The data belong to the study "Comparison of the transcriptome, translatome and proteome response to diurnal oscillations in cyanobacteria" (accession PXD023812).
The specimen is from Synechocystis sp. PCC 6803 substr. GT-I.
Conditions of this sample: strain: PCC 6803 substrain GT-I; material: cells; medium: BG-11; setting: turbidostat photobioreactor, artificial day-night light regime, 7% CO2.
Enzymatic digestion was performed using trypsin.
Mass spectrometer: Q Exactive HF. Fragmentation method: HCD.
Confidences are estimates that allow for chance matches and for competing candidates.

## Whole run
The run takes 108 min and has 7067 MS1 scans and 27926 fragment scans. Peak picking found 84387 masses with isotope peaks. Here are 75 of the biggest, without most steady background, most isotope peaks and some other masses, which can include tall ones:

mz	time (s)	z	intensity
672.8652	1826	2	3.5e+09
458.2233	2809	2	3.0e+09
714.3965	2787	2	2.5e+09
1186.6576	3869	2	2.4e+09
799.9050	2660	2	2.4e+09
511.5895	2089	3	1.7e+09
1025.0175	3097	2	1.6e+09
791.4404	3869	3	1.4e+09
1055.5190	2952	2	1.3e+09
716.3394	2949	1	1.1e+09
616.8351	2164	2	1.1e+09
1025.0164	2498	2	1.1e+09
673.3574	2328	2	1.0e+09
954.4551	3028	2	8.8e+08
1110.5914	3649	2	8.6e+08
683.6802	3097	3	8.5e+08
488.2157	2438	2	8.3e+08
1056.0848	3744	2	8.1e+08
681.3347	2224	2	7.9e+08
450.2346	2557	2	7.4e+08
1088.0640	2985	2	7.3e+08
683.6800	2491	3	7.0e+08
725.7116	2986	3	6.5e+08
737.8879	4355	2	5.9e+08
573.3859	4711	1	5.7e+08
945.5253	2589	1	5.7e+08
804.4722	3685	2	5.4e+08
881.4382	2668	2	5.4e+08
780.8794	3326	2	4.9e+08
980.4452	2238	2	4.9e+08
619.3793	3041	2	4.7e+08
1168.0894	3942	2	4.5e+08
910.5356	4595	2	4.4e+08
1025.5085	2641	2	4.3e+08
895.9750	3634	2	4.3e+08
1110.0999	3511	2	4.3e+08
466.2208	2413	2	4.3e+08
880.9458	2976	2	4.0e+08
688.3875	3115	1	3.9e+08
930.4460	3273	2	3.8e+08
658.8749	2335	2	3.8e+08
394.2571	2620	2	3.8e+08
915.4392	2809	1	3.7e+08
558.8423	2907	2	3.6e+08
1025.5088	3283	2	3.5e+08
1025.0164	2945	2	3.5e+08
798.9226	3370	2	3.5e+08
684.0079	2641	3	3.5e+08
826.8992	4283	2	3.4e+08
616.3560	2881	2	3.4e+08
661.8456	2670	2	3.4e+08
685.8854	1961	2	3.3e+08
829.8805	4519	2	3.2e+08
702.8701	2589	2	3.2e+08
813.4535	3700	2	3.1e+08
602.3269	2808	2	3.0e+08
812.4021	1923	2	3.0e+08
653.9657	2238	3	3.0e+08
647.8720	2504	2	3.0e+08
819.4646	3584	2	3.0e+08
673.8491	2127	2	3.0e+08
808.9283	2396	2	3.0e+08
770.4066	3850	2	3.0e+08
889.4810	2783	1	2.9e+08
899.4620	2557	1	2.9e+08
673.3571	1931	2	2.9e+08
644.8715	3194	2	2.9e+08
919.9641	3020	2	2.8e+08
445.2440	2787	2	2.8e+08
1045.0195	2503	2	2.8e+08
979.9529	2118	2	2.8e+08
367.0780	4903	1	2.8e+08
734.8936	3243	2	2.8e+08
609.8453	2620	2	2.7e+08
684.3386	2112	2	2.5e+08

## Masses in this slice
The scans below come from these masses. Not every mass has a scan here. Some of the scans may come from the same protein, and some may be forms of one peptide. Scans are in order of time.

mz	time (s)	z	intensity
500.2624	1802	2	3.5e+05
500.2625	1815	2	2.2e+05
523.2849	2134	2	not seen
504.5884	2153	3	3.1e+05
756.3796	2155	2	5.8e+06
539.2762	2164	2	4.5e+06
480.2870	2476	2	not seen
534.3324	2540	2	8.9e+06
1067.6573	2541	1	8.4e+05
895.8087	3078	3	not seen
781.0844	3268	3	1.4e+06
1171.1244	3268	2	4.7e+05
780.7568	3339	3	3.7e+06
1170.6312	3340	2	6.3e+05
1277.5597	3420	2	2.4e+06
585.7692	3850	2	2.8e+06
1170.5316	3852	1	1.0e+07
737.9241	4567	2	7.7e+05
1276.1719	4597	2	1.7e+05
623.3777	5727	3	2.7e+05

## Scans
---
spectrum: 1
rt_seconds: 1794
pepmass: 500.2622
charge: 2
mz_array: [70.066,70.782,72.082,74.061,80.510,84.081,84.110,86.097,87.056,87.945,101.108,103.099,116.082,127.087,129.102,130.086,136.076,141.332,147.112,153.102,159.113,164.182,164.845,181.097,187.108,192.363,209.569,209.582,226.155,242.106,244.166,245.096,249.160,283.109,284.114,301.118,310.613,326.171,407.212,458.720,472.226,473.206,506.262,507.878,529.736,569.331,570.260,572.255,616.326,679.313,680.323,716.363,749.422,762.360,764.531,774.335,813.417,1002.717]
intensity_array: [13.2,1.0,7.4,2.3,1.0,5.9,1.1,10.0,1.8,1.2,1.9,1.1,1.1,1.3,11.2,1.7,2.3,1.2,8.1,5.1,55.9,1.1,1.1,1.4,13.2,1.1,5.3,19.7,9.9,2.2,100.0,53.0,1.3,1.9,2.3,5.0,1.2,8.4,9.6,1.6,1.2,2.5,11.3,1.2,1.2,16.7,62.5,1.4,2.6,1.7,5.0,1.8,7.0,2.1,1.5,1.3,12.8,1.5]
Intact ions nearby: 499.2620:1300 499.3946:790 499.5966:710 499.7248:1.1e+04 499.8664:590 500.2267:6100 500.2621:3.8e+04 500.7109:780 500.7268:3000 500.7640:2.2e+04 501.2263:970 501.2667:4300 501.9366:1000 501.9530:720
Possible identities: {"SVPM[+15.9949]PLDPK": "high, 99%"}
Peak assignments:
70.066 imm P
72.082 imm V
84.081 imm K-NH3
86.097 imm L/I
101.108 imm K
129.102 y1-H2O
130.086 y1-NH3
147.112 y1
159.113 a2
187.108 b2
226.155 y2-H2O
244.166 y2
245.096 internal PM[+15.9949]
326.171 internal PLD
407.212 y7²⁺
473.206 internal M[+15.9949]PLD
569.331 y5
570.260 internal PM[+15.9949]PLD
716.363 y6
749.422 y7-CH4SO
813.417 y7

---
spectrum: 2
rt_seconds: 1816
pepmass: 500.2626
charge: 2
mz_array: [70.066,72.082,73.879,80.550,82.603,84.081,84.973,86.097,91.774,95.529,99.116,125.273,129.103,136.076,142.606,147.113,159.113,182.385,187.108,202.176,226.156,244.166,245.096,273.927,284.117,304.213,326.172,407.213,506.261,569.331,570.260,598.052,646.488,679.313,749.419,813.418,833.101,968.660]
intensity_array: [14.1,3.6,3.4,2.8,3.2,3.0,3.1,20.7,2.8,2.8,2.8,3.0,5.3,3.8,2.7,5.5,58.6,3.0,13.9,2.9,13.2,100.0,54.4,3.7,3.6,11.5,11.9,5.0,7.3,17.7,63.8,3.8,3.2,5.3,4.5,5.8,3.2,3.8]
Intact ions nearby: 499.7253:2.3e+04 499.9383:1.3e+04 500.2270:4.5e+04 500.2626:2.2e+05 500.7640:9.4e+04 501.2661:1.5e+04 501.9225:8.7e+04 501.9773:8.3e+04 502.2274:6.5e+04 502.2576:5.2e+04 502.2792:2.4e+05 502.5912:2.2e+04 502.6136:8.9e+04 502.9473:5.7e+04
Same precursor as scan 1 and at about the same time. Recurring here: that scan's b2, y1, y2, y5, y7 and y7²⁺.
Possible identities: {"SVPM[+15.9949]PLDPK": "high, 99%"}
Peak assignments:
70.066 imm P
72.082 imm V
84.081 imm K-NH3
86.097 imm L/I
129.103 y1-H2O
147.113 y1
159.113 a2
187.108 b2
226.156 y2-H2O
244.166 y2
245.096 internal PM[+15.9949]
326.172 internal PLD
407.213 y7²⁺
569.331 y5
570.260 internal PM[+15.9949]PLD
749.419 y7-CH4SO
813.418 y7

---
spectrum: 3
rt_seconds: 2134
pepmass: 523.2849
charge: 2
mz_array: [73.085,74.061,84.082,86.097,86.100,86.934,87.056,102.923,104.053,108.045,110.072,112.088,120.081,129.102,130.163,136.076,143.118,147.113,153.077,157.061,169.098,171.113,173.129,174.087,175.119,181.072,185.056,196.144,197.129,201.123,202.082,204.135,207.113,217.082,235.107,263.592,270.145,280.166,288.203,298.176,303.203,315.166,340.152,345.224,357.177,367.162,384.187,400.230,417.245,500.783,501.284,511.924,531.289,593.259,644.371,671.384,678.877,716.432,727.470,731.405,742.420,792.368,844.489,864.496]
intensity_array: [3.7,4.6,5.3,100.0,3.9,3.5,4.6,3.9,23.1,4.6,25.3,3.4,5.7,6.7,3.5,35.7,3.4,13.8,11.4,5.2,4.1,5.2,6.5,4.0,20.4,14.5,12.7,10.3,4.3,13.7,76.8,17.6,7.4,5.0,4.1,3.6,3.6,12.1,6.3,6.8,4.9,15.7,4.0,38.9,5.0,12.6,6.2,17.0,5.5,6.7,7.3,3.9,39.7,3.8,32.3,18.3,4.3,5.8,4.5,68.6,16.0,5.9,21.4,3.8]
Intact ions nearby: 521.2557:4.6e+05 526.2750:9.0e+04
Possible identities: {"SNLSIADGIR": "high, 99%"}
Peak assignments:
86.097 imm L/I
87.056 imm N
112.088 imm R-NH3
143.118 internal GI-CO
171.113 internal GI
173.129 internal LS-CO
174.087 a2
175.119 y1
185.056 b2-NH3
201.123 internal LS
202.082 b2
288.203 y2
315.166 b3
345.224 y3
357.177 internal IADG
384.187 b4-H2O
531.289 y5
644.371 y6
731.405 y7
844.489 y8

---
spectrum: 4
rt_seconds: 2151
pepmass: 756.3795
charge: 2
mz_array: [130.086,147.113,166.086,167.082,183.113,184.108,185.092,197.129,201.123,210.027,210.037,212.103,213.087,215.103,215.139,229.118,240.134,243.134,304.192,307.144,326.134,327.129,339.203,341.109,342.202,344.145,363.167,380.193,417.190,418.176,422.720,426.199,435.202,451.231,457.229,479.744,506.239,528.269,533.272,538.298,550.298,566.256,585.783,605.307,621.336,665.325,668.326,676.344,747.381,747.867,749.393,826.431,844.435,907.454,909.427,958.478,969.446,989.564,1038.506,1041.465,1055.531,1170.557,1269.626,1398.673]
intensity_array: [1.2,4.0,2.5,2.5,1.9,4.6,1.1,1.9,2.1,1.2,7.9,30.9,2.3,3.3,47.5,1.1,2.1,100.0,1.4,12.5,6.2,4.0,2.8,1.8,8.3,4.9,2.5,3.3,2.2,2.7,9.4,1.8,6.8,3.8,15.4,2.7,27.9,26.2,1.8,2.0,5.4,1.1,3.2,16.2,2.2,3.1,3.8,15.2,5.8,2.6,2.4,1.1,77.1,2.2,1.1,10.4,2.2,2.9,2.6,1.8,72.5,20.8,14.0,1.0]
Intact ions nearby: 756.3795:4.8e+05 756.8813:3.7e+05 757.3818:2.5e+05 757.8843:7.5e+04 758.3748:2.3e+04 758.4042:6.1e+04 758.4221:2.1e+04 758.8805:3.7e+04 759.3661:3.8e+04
Possible identities: {"LEVDPNPAAVAQC[+57.0215]K": "high, 99%"}
Peak assignments:
130.086 y1-NH3
147.113 y1
184.108 internal PN-CO
185.092 internal DP-CO
201.123 internal EV-CO
212.103 internal PN
213.087 internal DP
215.103 internal VD
215.139 a2
229.118 internal EV
240.134 internal PAA
243.134 b2
307.144 y2
326.134 internal EVD-H2O
327.129 internal DPN
339.203 internal PAAV
342.202 b3
344.145 internal EVD
380.193 internal PNPA
417.190 y3-H2O
418.176 y3-NH3
422.720 y8²⁺
426.199 internal VDPN
435.202 y3
451.231 internal PNPAA
457.229 b4
479.744 y9²⁺
506.239 y4
528.269 y10²⁺
538.298 internal PAAVAQ
550.298 internal PNPAAV
585.783 y11²⁺
605.307 y5
668.326 b6
676.344 y6
747.381 y7
747.867 precursor-NH3²⁺
844.435 y8
907.454 b9
958.478 y9
1038.506 y10-NH3
1055.531 y10
1170.557 y11
1269.626 y12
1398.673 y13

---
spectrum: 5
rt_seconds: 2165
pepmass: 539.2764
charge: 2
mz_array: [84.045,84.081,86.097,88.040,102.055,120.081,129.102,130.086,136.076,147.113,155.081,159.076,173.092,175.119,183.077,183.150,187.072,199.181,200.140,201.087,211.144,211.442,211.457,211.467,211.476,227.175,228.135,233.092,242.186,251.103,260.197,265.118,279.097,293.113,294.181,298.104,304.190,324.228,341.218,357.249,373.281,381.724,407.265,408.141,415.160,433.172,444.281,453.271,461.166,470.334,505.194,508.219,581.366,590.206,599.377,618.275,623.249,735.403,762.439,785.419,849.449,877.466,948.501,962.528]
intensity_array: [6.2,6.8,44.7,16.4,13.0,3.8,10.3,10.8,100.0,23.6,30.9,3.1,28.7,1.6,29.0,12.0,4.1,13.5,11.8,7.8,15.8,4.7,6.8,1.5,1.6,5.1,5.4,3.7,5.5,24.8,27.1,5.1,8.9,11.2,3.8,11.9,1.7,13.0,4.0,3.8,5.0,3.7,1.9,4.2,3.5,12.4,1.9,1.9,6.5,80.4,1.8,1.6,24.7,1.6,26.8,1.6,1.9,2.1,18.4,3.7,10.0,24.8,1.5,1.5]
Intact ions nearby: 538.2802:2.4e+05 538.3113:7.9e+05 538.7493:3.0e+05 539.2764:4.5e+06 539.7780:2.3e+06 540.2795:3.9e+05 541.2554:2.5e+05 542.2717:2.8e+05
Possible identities: {"EADYEPILK": "high, 99%"}
Peak assignments:
84.045 imm E-H2O
84.081 imm K-NH3
86.097 imm L/I
88.040 imm D
102.055 a1
129.102 y1-H2O
130.086 y1-NH3
136.076 imm Y
147.113 y1
159.076 internal AD-CO
173.092 a2
183.077 b2-H2O
183.150 internal PI-CO
187.072 internal AD
199.181 internal IL-CO
201.087 b2
211.144 internal PI
227.175 internal IL
242.186 y2-H2O
251.103 internal DY-CO
260.197 y2
265.118 internal YE-CO
279.097 internal DY
293.113 internal YE
298.104 b3-H2O
324.228 internal PIL
373.281 y3
381.724 y6²⁺
408.141 internal DYE
453.271 internal EPIL
461.166 b4-H2O
470.334 y4
505.194 internal DYEP
581.366 y5-H2O
590.206 b5-H2O
599.377 y5
762.439 y6
877.466 y7
948.501 y8

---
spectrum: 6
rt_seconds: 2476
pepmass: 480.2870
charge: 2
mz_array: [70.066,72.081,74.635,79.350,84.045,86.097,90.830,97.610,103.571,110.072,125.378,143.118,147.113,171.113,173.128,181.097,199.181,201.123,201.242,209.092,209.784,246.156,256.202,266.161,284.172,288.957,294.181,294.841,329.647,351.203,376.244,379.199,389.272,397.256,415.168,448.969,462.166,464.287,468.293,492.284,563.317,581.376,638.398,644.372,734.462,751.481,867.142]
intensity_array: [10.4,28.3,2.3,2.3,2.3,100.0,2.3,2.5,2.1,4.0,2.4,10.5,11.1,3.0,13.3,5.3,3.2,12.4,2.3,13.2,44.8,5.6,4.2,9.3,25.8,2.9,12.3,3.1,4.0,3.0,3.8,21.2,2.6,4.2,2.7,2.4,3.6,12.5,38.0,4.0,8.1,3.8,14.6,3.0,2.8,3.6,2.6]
Possible identities: {"[-17.0265]-QPLGIAIHK": "high, 99%"}
Peak assignments:
70.066 imm P
84.045 a1
86.097 imm L/I
110.072 imm H
143.118 internal LG-CO
147.113 y1
171.113 internal LG
181.097 a2
209.092 b2
266.161 y2-H2O
284.172 y2
294.181 a3
351.203 a4
376.244 y7²⁺
379.199 b4
397.256 y3
464.287 a5
468.293 y4
492.284 b5
563.317 b6
581.376 y5
638.398 y6
734.462 y7-NH3
751.481 y7

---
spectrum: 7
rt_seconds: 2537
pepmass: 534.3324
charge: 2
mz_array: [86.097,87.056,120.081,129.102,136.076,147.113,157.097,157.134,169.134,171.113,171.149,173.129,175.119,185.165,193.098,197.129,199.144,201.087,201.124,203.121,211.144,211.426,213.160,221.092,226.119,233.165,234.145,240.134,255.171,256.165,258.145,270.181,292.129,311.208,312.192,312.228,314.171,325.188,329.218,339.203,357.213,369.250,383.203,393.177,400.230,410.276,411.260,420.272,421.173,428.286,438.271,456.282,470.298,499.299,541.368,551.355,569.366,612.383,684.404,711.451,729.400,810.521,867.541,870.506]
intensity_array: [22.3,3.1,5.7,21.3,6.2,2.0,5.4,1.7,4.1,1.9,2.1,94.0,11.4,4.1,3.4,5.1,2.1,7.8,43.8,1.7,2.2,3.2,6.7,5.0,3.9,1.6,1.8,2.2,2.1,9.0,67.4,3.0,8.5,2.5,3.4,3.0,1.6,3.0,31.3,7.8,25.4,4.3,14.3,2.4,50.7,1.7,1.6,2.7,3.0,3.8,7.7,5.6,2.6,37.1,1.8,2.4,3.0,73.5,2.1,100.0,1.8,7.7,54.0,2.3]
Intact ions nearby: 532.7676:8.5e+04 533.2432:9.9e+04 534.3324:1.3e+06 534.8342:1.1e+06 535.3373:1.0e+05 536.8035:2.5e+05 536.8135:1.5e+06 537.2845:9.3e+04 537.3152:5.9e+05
Possible identities: {"SLGVVLVPQR": "high, 99%"}
Peak assignments:
86.097 imm L/I
129.102 internal GV-CO
157.097 internal GV
169.134 internal VP-CO
171.113 internal LG
171.149 internal VV-CO
173.129 a2
175.119 y1
185.165 internal VL-CO
197.129 internal VP
199.144 internal VV
201.124 b2
213.160 internal VL
226.119 internal PQ
240.134 b3-H2O
256.165 internal GVV
258.145 b3
270.181 internal LGV
312.228 internal VVL
325.188 internal VPQ
329.218 a4
339.203 b4-H2O
357.213 b4
369.250 internal LGVV
383.203 y3-NH3
400.230 y3
428.286 a5
438.271 b5-H2O
456.282 b5
499.299 y4
541.368 a6
551.355 b6-H2O
569.366 b6
612.383 y5
711.451 y6
810.521 y7
867.541 y8

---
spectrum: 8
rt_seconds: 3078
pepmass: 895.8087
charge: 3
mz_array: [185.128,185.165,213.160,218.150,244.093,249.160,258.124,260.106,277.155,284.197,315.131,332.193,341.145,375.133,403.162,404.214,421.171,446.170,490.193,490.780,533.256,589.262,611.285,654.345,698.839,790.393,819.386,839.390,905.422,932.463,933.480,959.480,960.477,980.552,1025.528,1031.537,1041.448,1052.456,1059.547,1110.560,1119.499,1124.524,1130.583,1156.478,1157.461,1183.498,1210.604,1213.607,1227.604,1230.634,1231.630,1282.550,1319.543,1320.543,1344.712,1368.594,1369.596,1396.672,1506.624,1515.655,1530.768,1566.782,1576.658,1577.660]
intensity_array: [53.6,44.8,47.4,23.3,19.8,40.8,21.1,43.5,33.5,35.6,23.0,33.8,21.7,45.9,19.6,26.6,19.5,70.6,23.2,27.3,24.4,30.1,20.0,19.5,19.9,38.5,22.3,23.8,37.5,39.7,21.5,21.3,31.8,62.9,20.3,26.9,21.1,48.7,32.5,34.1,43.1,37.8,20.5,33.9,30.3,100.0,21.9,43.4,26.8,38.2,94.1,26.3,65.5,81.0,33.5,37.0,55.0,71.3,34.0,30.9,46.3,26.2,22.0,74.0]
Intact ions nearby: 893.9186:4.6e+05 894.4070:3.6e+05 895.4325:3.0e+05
Possible identities: {"AIAPLPENTIVAVN[+0.9840]ADDPTLSHLGQK": "fairly high, 85%"}
Peak assignments:
185.128 b2
332.193 y3
490.780 y9²⁺
698.839 y13²⁺
980.552 y9
1110.560 y21²⁺
1210.604 y11
1396.672 y13
1566.782 y15

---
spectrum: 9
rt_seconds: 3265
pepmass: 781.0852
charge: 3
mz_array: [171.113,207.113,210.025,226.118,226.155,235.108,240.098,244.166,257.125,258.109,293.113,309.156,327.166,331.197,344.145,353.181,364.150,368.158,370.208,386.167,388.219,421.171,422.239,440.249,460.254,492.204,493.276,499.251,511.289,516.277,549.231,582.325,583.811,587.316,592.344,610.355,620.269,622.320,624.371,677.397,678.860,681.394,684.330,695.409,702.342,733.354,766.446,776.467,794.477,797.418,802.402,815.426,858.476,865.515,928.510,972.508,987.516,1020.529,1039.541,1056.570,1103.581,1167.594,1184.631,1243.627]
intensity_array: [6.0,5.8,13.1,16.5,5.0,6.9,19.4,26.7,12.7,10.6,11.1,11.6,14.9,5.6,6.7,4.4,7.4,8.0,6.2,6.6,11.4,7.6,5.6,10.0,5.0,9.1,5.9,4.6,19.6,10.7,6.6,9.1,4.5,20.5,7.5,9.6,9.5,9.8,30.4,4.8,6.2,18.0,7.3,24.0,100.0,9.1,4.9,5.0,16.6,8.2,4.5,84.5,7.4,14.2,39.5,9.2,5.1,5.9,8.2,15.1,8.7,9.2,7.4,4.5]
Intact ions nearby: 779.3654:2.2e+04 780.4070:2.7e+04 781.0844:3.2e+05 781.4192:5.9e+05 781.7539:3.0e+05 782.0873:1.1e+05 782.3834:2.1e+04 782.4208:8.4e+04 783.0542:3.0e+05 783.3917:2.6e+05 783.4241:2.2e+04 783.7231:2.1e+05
Possible identities: {"VAPQTLAIAYEQQLIN[+0.9840]AQGSPK": "high, 99%"}
Peak assignments:
171.113 b2
207.113 internal AY-CO
226.118 internal PQ
226.155 y2-H2O
235.108 internal AY
240.098 internal EQ-H2O
244.166 y2
257.125 internal QQ
258.109 internal EQ
293.113 internal YE
309.156 internal PQT-H2O
327.166 internal PQT
331.197 y3
364.150 internal AYE
368.158 internal EQQ-H2O
370.208 y4-H2O
386.167 internal EQQ
388.219 y4
421.171 internal YEQ
440.249 internal PQTL
499.251 y5-NH3
511.289 internal PQTLA
516.277 y5
549.231 internal YEQQ
583.811 y11-H2O²⁺
587.316 y6
592.344 b6-H2O
610.355 b6
624.371 internal PQTLAI
681.394 b7
684.330 y7-H2O
702.342 y7
776.467 b8-H2O
794.477 b8
797.418 y8-H2O
815.426 y8
865.515 b9
928.510 y9
1039.541 y10-NH3
1056.570 y10
1167.594 y11-NH3
1184.631 y11

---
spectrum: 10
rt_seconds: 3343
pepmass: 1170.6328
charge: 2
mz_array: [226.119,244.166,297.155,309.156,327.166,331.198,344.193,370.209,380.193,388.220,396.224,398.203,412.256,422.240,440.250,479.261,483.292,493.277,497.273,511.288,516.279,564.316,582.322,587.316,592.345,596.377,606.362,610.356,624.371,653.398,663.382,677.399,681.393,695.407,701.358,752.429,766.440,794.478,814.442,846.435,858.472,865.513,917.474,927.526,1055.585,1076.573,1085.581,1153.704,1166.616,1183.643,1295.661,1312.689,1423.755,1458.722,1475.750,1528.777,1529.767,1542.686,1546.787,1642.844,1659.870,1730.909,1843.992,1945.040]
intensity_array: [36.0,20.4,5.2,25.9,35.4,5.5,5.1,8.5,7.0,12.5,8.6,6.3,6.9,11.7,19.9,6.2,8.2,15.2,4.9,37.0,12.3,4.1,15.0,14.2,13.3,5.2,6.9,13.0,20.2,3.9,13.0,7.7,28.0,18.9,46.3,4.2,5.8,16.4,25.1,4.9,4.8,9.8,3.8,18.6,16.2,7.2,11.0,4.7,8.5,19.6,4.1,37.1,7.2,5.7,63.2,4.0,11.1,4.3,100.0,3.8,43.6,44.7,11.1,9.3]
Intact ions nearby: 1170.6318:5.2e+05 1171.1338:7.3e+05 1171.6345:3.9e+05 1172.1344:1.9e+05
Against scan 9, the neutral mass is about 0.98 Da lighter. The peaks in common include that scan's b7, b8, b9, y2, y3, y4, y5 and y6. Shifted by that mass: scan 9's y7 to 701.358, y8 to 814.442, y9 to 927.526, y10 to 1055.585, y11 to 1183.643.
Possible identities: {"VAPQTLAIAYEQQLINAQGSPK": "high, 99%"}
Peak assignments:
226.119 internal PQ
244.166 y2
297.155 internal APQ
309.156 internal PQT-H2O
327.166 internal PQT
331.198 y3
370.209 y4-H2O
388.220 y4
396.224 b4
398.203 internal APQT
412.256 internal LINA
440.250 internal PQTL
479.261 b5-H2O
483.292 internal QQLI
497.273 b5
511.288 internal PQTLA
516.279 y5
587.316 y6
592.345 b6-H2O
610.356 b6
624.371 internal PQTLAI
653.398 a7
663.382 b7-H2O
681.393 b7
701.358 y7
794.478 b8
814.442 y8
865.513 b9
927.526 y9
1055.585 y10
1076.573 y20-H2O²⁺
1085.581 y20²⁺
1166.616 y11-NH3
1183.643 y11
1295.661 y12-NH3
1312.689 y12
1458.722 y13-NH3
1475.750 y13
1528.777 y14-H2O
1529.767 y14-NH3
1546.787 y14
1642.844 y15-NH3
1659.870 y15
1730.909 y16
1843.992 y17
1945.040 y18

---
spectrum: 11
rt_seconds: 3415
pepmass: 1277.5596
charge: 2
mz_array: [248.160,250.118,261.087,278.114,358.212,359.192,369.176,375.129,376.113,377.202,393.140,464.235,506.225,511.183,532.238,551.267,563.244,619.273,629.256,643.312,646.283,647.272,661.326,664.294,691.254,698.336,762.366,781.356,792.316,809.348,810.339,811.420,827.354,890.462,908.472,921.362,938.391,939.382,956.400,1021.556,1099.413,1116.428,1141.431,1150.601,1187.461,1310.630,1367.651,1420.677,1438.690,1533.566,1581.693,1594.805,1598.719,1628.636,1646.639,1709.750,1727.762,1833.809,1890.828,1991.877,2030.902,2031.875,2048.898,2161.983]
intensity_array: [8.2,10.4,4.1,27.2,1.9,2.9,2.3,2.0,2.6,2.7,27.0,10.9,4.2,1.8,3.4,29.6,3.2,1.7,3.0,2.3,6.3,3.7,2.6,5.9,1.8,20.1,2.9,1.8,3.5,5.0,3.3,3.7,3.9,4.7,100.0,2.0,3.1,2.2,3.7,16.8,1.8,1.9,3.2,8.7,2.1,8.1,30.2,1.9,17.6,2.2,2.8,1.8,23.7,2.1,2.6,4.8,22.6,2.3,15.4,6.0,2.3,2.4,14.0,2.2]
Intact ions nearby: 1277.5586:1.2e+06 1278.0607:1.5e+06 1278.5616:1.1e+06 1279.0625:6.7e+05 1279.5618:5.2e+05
Possible identities: {"NYDLGTYEC[+57.0215]AGC[+57.0215]ELPLFSSETK": "high, 99%"}
Peak assignments:
248.160 y2
250.118 a2
261.087 b2-NH3
278.114 b2
358.212 internal PLF
359.192 y3-H2O
375.129 b3-H2O
376.113 b3-NH3
377.202 y3
393.140 b3
464.235 y4
506.225 b4
551.267 y5
563.244 b5
646.283 b6-H2O
647.272 b6-NH3
664.294 b6
698.336 y6
809.348 b7-H2O
811.420 y7
827.354 b7
890.462 y8-H2O
908.472 y8
938.391 b8-H2O
939.382 b8-NH3
956.400 b8
1021.556 y9
1099.413 b9-NH3
1116.428 b9
1150.601 y10
1187.461 b10
1310.630 y11
1367.651 y12
1420.677 y13-H2O
1438.690 y13
1533.566 b13
1581.693 y14-NH3
1598.719 y14
1628.636 b14-H2O
1646.639 b14
1709.750 y15-H2O
1727.762 y15
1890.828 y16
1991.877 y17
2031.875 y18-NH3
2048.898 y18
2161.983 y19

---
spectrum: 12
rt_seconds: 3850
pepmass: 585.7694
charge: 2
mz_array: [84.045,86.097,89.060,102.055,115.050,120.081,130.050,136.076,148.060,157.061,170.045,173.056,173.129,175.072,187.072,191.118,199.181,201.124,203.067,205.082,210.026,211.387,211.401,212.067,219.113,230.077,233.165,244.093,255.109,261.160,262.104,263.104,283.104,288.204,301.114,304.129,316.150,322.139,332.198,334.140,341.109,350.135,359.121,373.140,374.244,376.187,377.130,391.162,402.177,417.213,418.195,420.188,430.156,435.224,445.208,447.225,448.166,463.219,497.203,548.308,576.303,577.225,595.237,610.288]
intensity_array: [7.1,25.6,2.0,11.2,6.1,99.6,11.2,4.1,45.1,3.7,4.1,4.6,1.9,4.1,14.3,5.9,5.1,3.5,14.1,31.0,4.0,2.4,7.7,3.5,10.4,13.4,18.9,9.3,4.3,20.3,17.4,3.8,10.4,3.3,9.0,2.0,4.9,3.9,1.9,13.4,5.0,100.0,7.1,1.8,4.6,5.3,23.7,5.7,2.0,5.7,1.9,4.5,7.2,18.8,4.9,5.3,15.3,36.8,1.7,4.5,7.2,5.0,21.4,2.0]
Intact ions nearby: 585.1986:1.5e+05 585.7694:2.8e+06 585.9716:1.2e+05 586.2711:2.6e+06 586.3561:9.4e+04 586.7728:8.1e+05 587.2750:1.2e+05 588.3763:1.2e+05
Possible identities: {"SDFIIFADGGE": "high, 99%"}
Peak assignments:
84.045 imm E-H2O
86.097 imm L/I
102.055 imm E
115.050 internal GG
120.081 imm F
130.050 y1-H2O
148.060 y1
173.056 internal DG
175.072 a2
187.072 y2-H2O
191.118 internal FA-CO
203.067 b2
205.082 y2
219.113 internal FA
230.077 internal DGG
233.165 internal FI-CO
244.093 y3-H2O
261.160 internal FI
262.104 y3
263.104 internal DF
301.114 internal ADGG
322.139 a3
332.198 internal IFA
334.140 internal FAD
350.135 b3
359.121 y4-H2O
374.244 internal FII
376.187 internal DFI
377.130 y4
391.162 internal FADG
430.156 y5-H2O
435.224 a4
445.208 b4-H2O
447.225 internal IFAD
448.166 y5
463.219 b4
548.308 a5
576.303 b5
577.225 y6-H2O
595.237 y6

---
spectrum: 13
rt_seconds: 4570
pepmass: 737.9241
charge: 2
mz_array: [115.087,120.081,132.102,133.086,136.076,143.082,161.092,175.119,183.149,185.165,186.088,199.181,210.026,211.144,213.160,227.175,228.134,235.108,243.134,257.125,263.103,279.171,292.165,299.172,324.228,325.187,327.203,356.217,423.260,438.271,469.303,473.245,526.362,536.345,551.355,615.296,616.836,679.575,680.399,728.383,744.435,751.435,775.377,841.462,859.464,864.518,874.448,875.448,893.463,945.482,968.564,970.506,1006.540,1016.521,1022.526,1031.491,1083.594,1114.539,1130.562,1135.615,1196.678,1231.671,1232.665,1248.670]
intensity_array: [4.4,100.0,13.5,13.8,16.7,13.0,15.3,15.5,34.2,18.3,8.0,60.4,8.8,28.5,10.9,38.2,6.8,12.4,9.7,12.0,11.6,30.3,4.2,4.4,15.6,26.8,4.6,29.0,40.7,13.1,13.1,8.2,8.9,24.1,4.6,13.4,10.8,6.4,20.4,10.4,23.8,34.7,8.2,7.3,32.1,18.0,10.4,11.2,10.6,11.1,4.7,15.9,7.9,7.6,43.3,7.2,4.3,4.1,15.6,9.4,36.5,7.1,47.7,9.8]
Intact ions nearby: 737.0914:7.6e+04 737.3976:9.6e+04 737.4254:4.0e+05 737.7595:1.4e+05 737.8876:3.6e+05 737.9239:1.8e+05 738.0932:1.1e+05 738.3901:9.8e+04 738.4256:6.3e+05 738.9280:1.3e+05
Possible identities: {"LLELLKEELDFI": "high, 99%"}
Peak assignments:
120.081 imm F
132.102 y1
199.181 a2
227.175 b2
279.171 y2
356.217 b3
469.303 b4
875.448 y7-H2O
893.463 y7
968.564 b8
1006.540 y8
1196.678 b10
1248.670 y10
Further peaks fit a co-eluting peptide: LVNWDFVAANLAAA (2+, m/z 737.89): y2 161.092, b2 213.160, b3 327.203, b6 775.377, b7 874.448, b8 945.482, b9 1016.521, b10 1130.562

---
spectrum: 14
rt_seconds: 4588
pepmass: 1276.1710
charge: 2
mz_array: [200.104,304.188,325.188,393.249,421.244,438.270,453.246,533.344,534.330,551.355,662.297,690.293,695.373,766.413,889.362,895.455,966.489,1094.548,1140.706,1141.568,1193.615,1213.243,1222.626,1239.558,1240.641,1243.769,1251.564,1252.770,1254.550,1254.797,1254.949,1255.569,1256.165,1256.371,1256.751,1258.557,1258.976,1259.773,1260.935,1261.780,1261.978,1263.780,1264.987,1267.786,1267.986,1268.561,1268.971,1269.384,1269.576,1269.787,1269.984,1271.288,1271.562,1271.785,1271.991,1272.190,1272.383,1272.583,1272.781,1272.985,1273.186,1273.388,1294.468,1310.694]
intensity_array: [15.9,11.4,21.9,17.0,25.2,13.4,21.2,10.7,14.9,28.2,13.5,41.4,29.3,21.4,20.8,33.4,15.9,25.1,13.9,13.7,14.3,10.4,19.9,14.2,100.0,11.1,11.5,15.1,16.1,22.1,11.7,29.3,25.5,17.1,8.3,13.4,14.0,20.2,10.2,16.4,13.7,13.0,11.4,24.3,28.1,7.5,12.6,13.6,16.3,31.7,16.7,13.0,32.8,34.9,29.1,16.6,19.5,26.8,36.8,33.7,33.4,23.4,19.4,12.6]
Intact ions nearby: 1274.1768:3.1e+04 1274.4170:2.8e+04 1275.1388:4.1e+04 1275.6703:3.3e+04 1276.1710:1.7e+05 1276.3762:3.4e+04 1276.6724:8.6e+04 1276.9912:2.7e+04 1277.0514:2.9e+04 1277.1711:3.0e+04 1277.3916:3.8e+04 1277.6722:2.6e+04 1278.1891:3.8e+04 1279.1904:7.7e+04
Possible identities: {"QPVLLPGEC[+57.0215]FVPLNQLEAEAQVV at M+1": "low, 60%"}
Peak assignments:
325.188 b3
421.244 b4-NH3
438.270 b4
533.344 b5-H2O
534.330 b5-NH3
551.355 b5
1141.568 b10
1222.626 b11-H2O
1240.641 b11
1310.694 y12

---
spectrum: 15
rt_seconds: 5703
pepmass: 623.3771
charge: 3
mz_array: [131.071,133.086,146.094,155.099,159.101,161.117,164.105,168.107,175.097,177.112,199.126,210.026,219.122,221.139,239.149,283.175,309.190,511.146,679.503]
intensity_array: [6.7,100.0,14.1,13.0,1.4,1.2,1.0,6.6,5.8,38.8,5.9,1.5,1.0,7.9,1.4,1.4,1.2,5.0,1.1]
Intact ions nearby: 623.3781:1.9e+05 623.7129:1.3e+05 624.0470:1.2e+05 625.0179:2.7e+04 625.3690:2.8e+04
Possible identities: unidentified

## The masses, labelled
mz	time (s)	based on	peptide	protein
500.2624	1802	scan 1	SVPM[+15.9949]PLDPK	Ssr2554 protein (P73961)
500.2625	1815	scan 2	SVPM[+15.9949]PLDPK	Ssr2554 protein (P73961)
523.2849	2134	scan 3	SNLSIADGIR	murT
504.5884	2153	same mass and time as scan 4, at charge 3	LEVDPNPAAVAQC[+57.0215]K	slr1139
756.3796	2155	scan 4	LEVDPNPAAVAQC[+57.0215]K	slr1139
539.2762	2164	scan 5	EADYEPILK	Slr2070 protein (P73370)
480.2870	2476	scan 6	[-17.0265]-QPLGIAIHK	Ssr2554 protein (P73961)
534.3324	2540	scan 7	SLGVVLVPQR	Slr2070 protein (P73370)
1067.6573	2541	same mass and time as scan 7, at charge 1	SLGVVLVPQR	Slr2070 protein (P73370)
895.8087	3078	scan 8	AIAPLPENTIVAVN[+0.9840]ADDPTLSHLGQK	murT
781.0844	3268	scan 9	VAPQTLAIAYEQQLIN[+0.9840]AQGSPK	Slr2070 protein (P73370)
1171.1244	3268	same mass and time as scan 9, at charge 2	VAPQTLAIAYEQQLIN[+0.9840]AQGSPK	Slr2070 protein (P73370)
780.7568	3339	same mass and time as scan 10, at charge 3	VAPQTLAIAYEQQLINAQGSPK	Slr2070 protein (P73370)
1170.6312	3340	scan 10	VAPQTLAIAYEQQLINAQGSPK	Slr2070 protein (P73370)
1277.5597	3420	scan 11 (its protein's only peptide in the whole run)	NYDLGTYEC[+57.0215]AGC[+57.0215]ELPLFSSETK	peptide-methionine (R)-S-oxide reductase (P72779) (rests on one peptide)
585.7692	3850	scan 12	SDFIIFADGGE	Slr0333 protein (Q55541)
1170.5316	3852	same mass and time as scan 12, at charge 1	SDFIIFADGGE	Slr0333 protein (Q55541)
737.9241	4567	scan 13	LLELLKEELDFI	slr1139
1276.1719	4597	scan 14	QPVLLPGEC[+57.0215]FVPLNQLEAEAQVV at M+1 (uncertain)	Ssr2554 protein (P73961), if the peptide is right
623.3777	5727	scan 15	no label	-

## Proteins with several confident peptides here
- Scans 1, 2 and 6: 2 peptides of Ssr2554 protein (ssr2554, P73961). These scans cover residues 16-24 and 46-54 of its 88 residues. Scan 14 may belong here too.
- Scans 3 and 8: 2 peptides of Lipid II isoglutaminyl synthase (glutamine-hydrolyzing) subunit MurT (murT, P74303). These scans cover residues 2-11 and 167-192 of its 459 residues.
- Scans 4 and 13: 2 peptides of Thioredoxin-like protein slr1139 (slr1139, P73263). These scans cover residues 57-70 and 98-109 of its 109 residues.
- Scans 5, 7, 9 and 10: 3 peptides of Slr2070 protein (slr2070, P73370). These scans cover residues 38-59 and 175-193 of its 284 residues.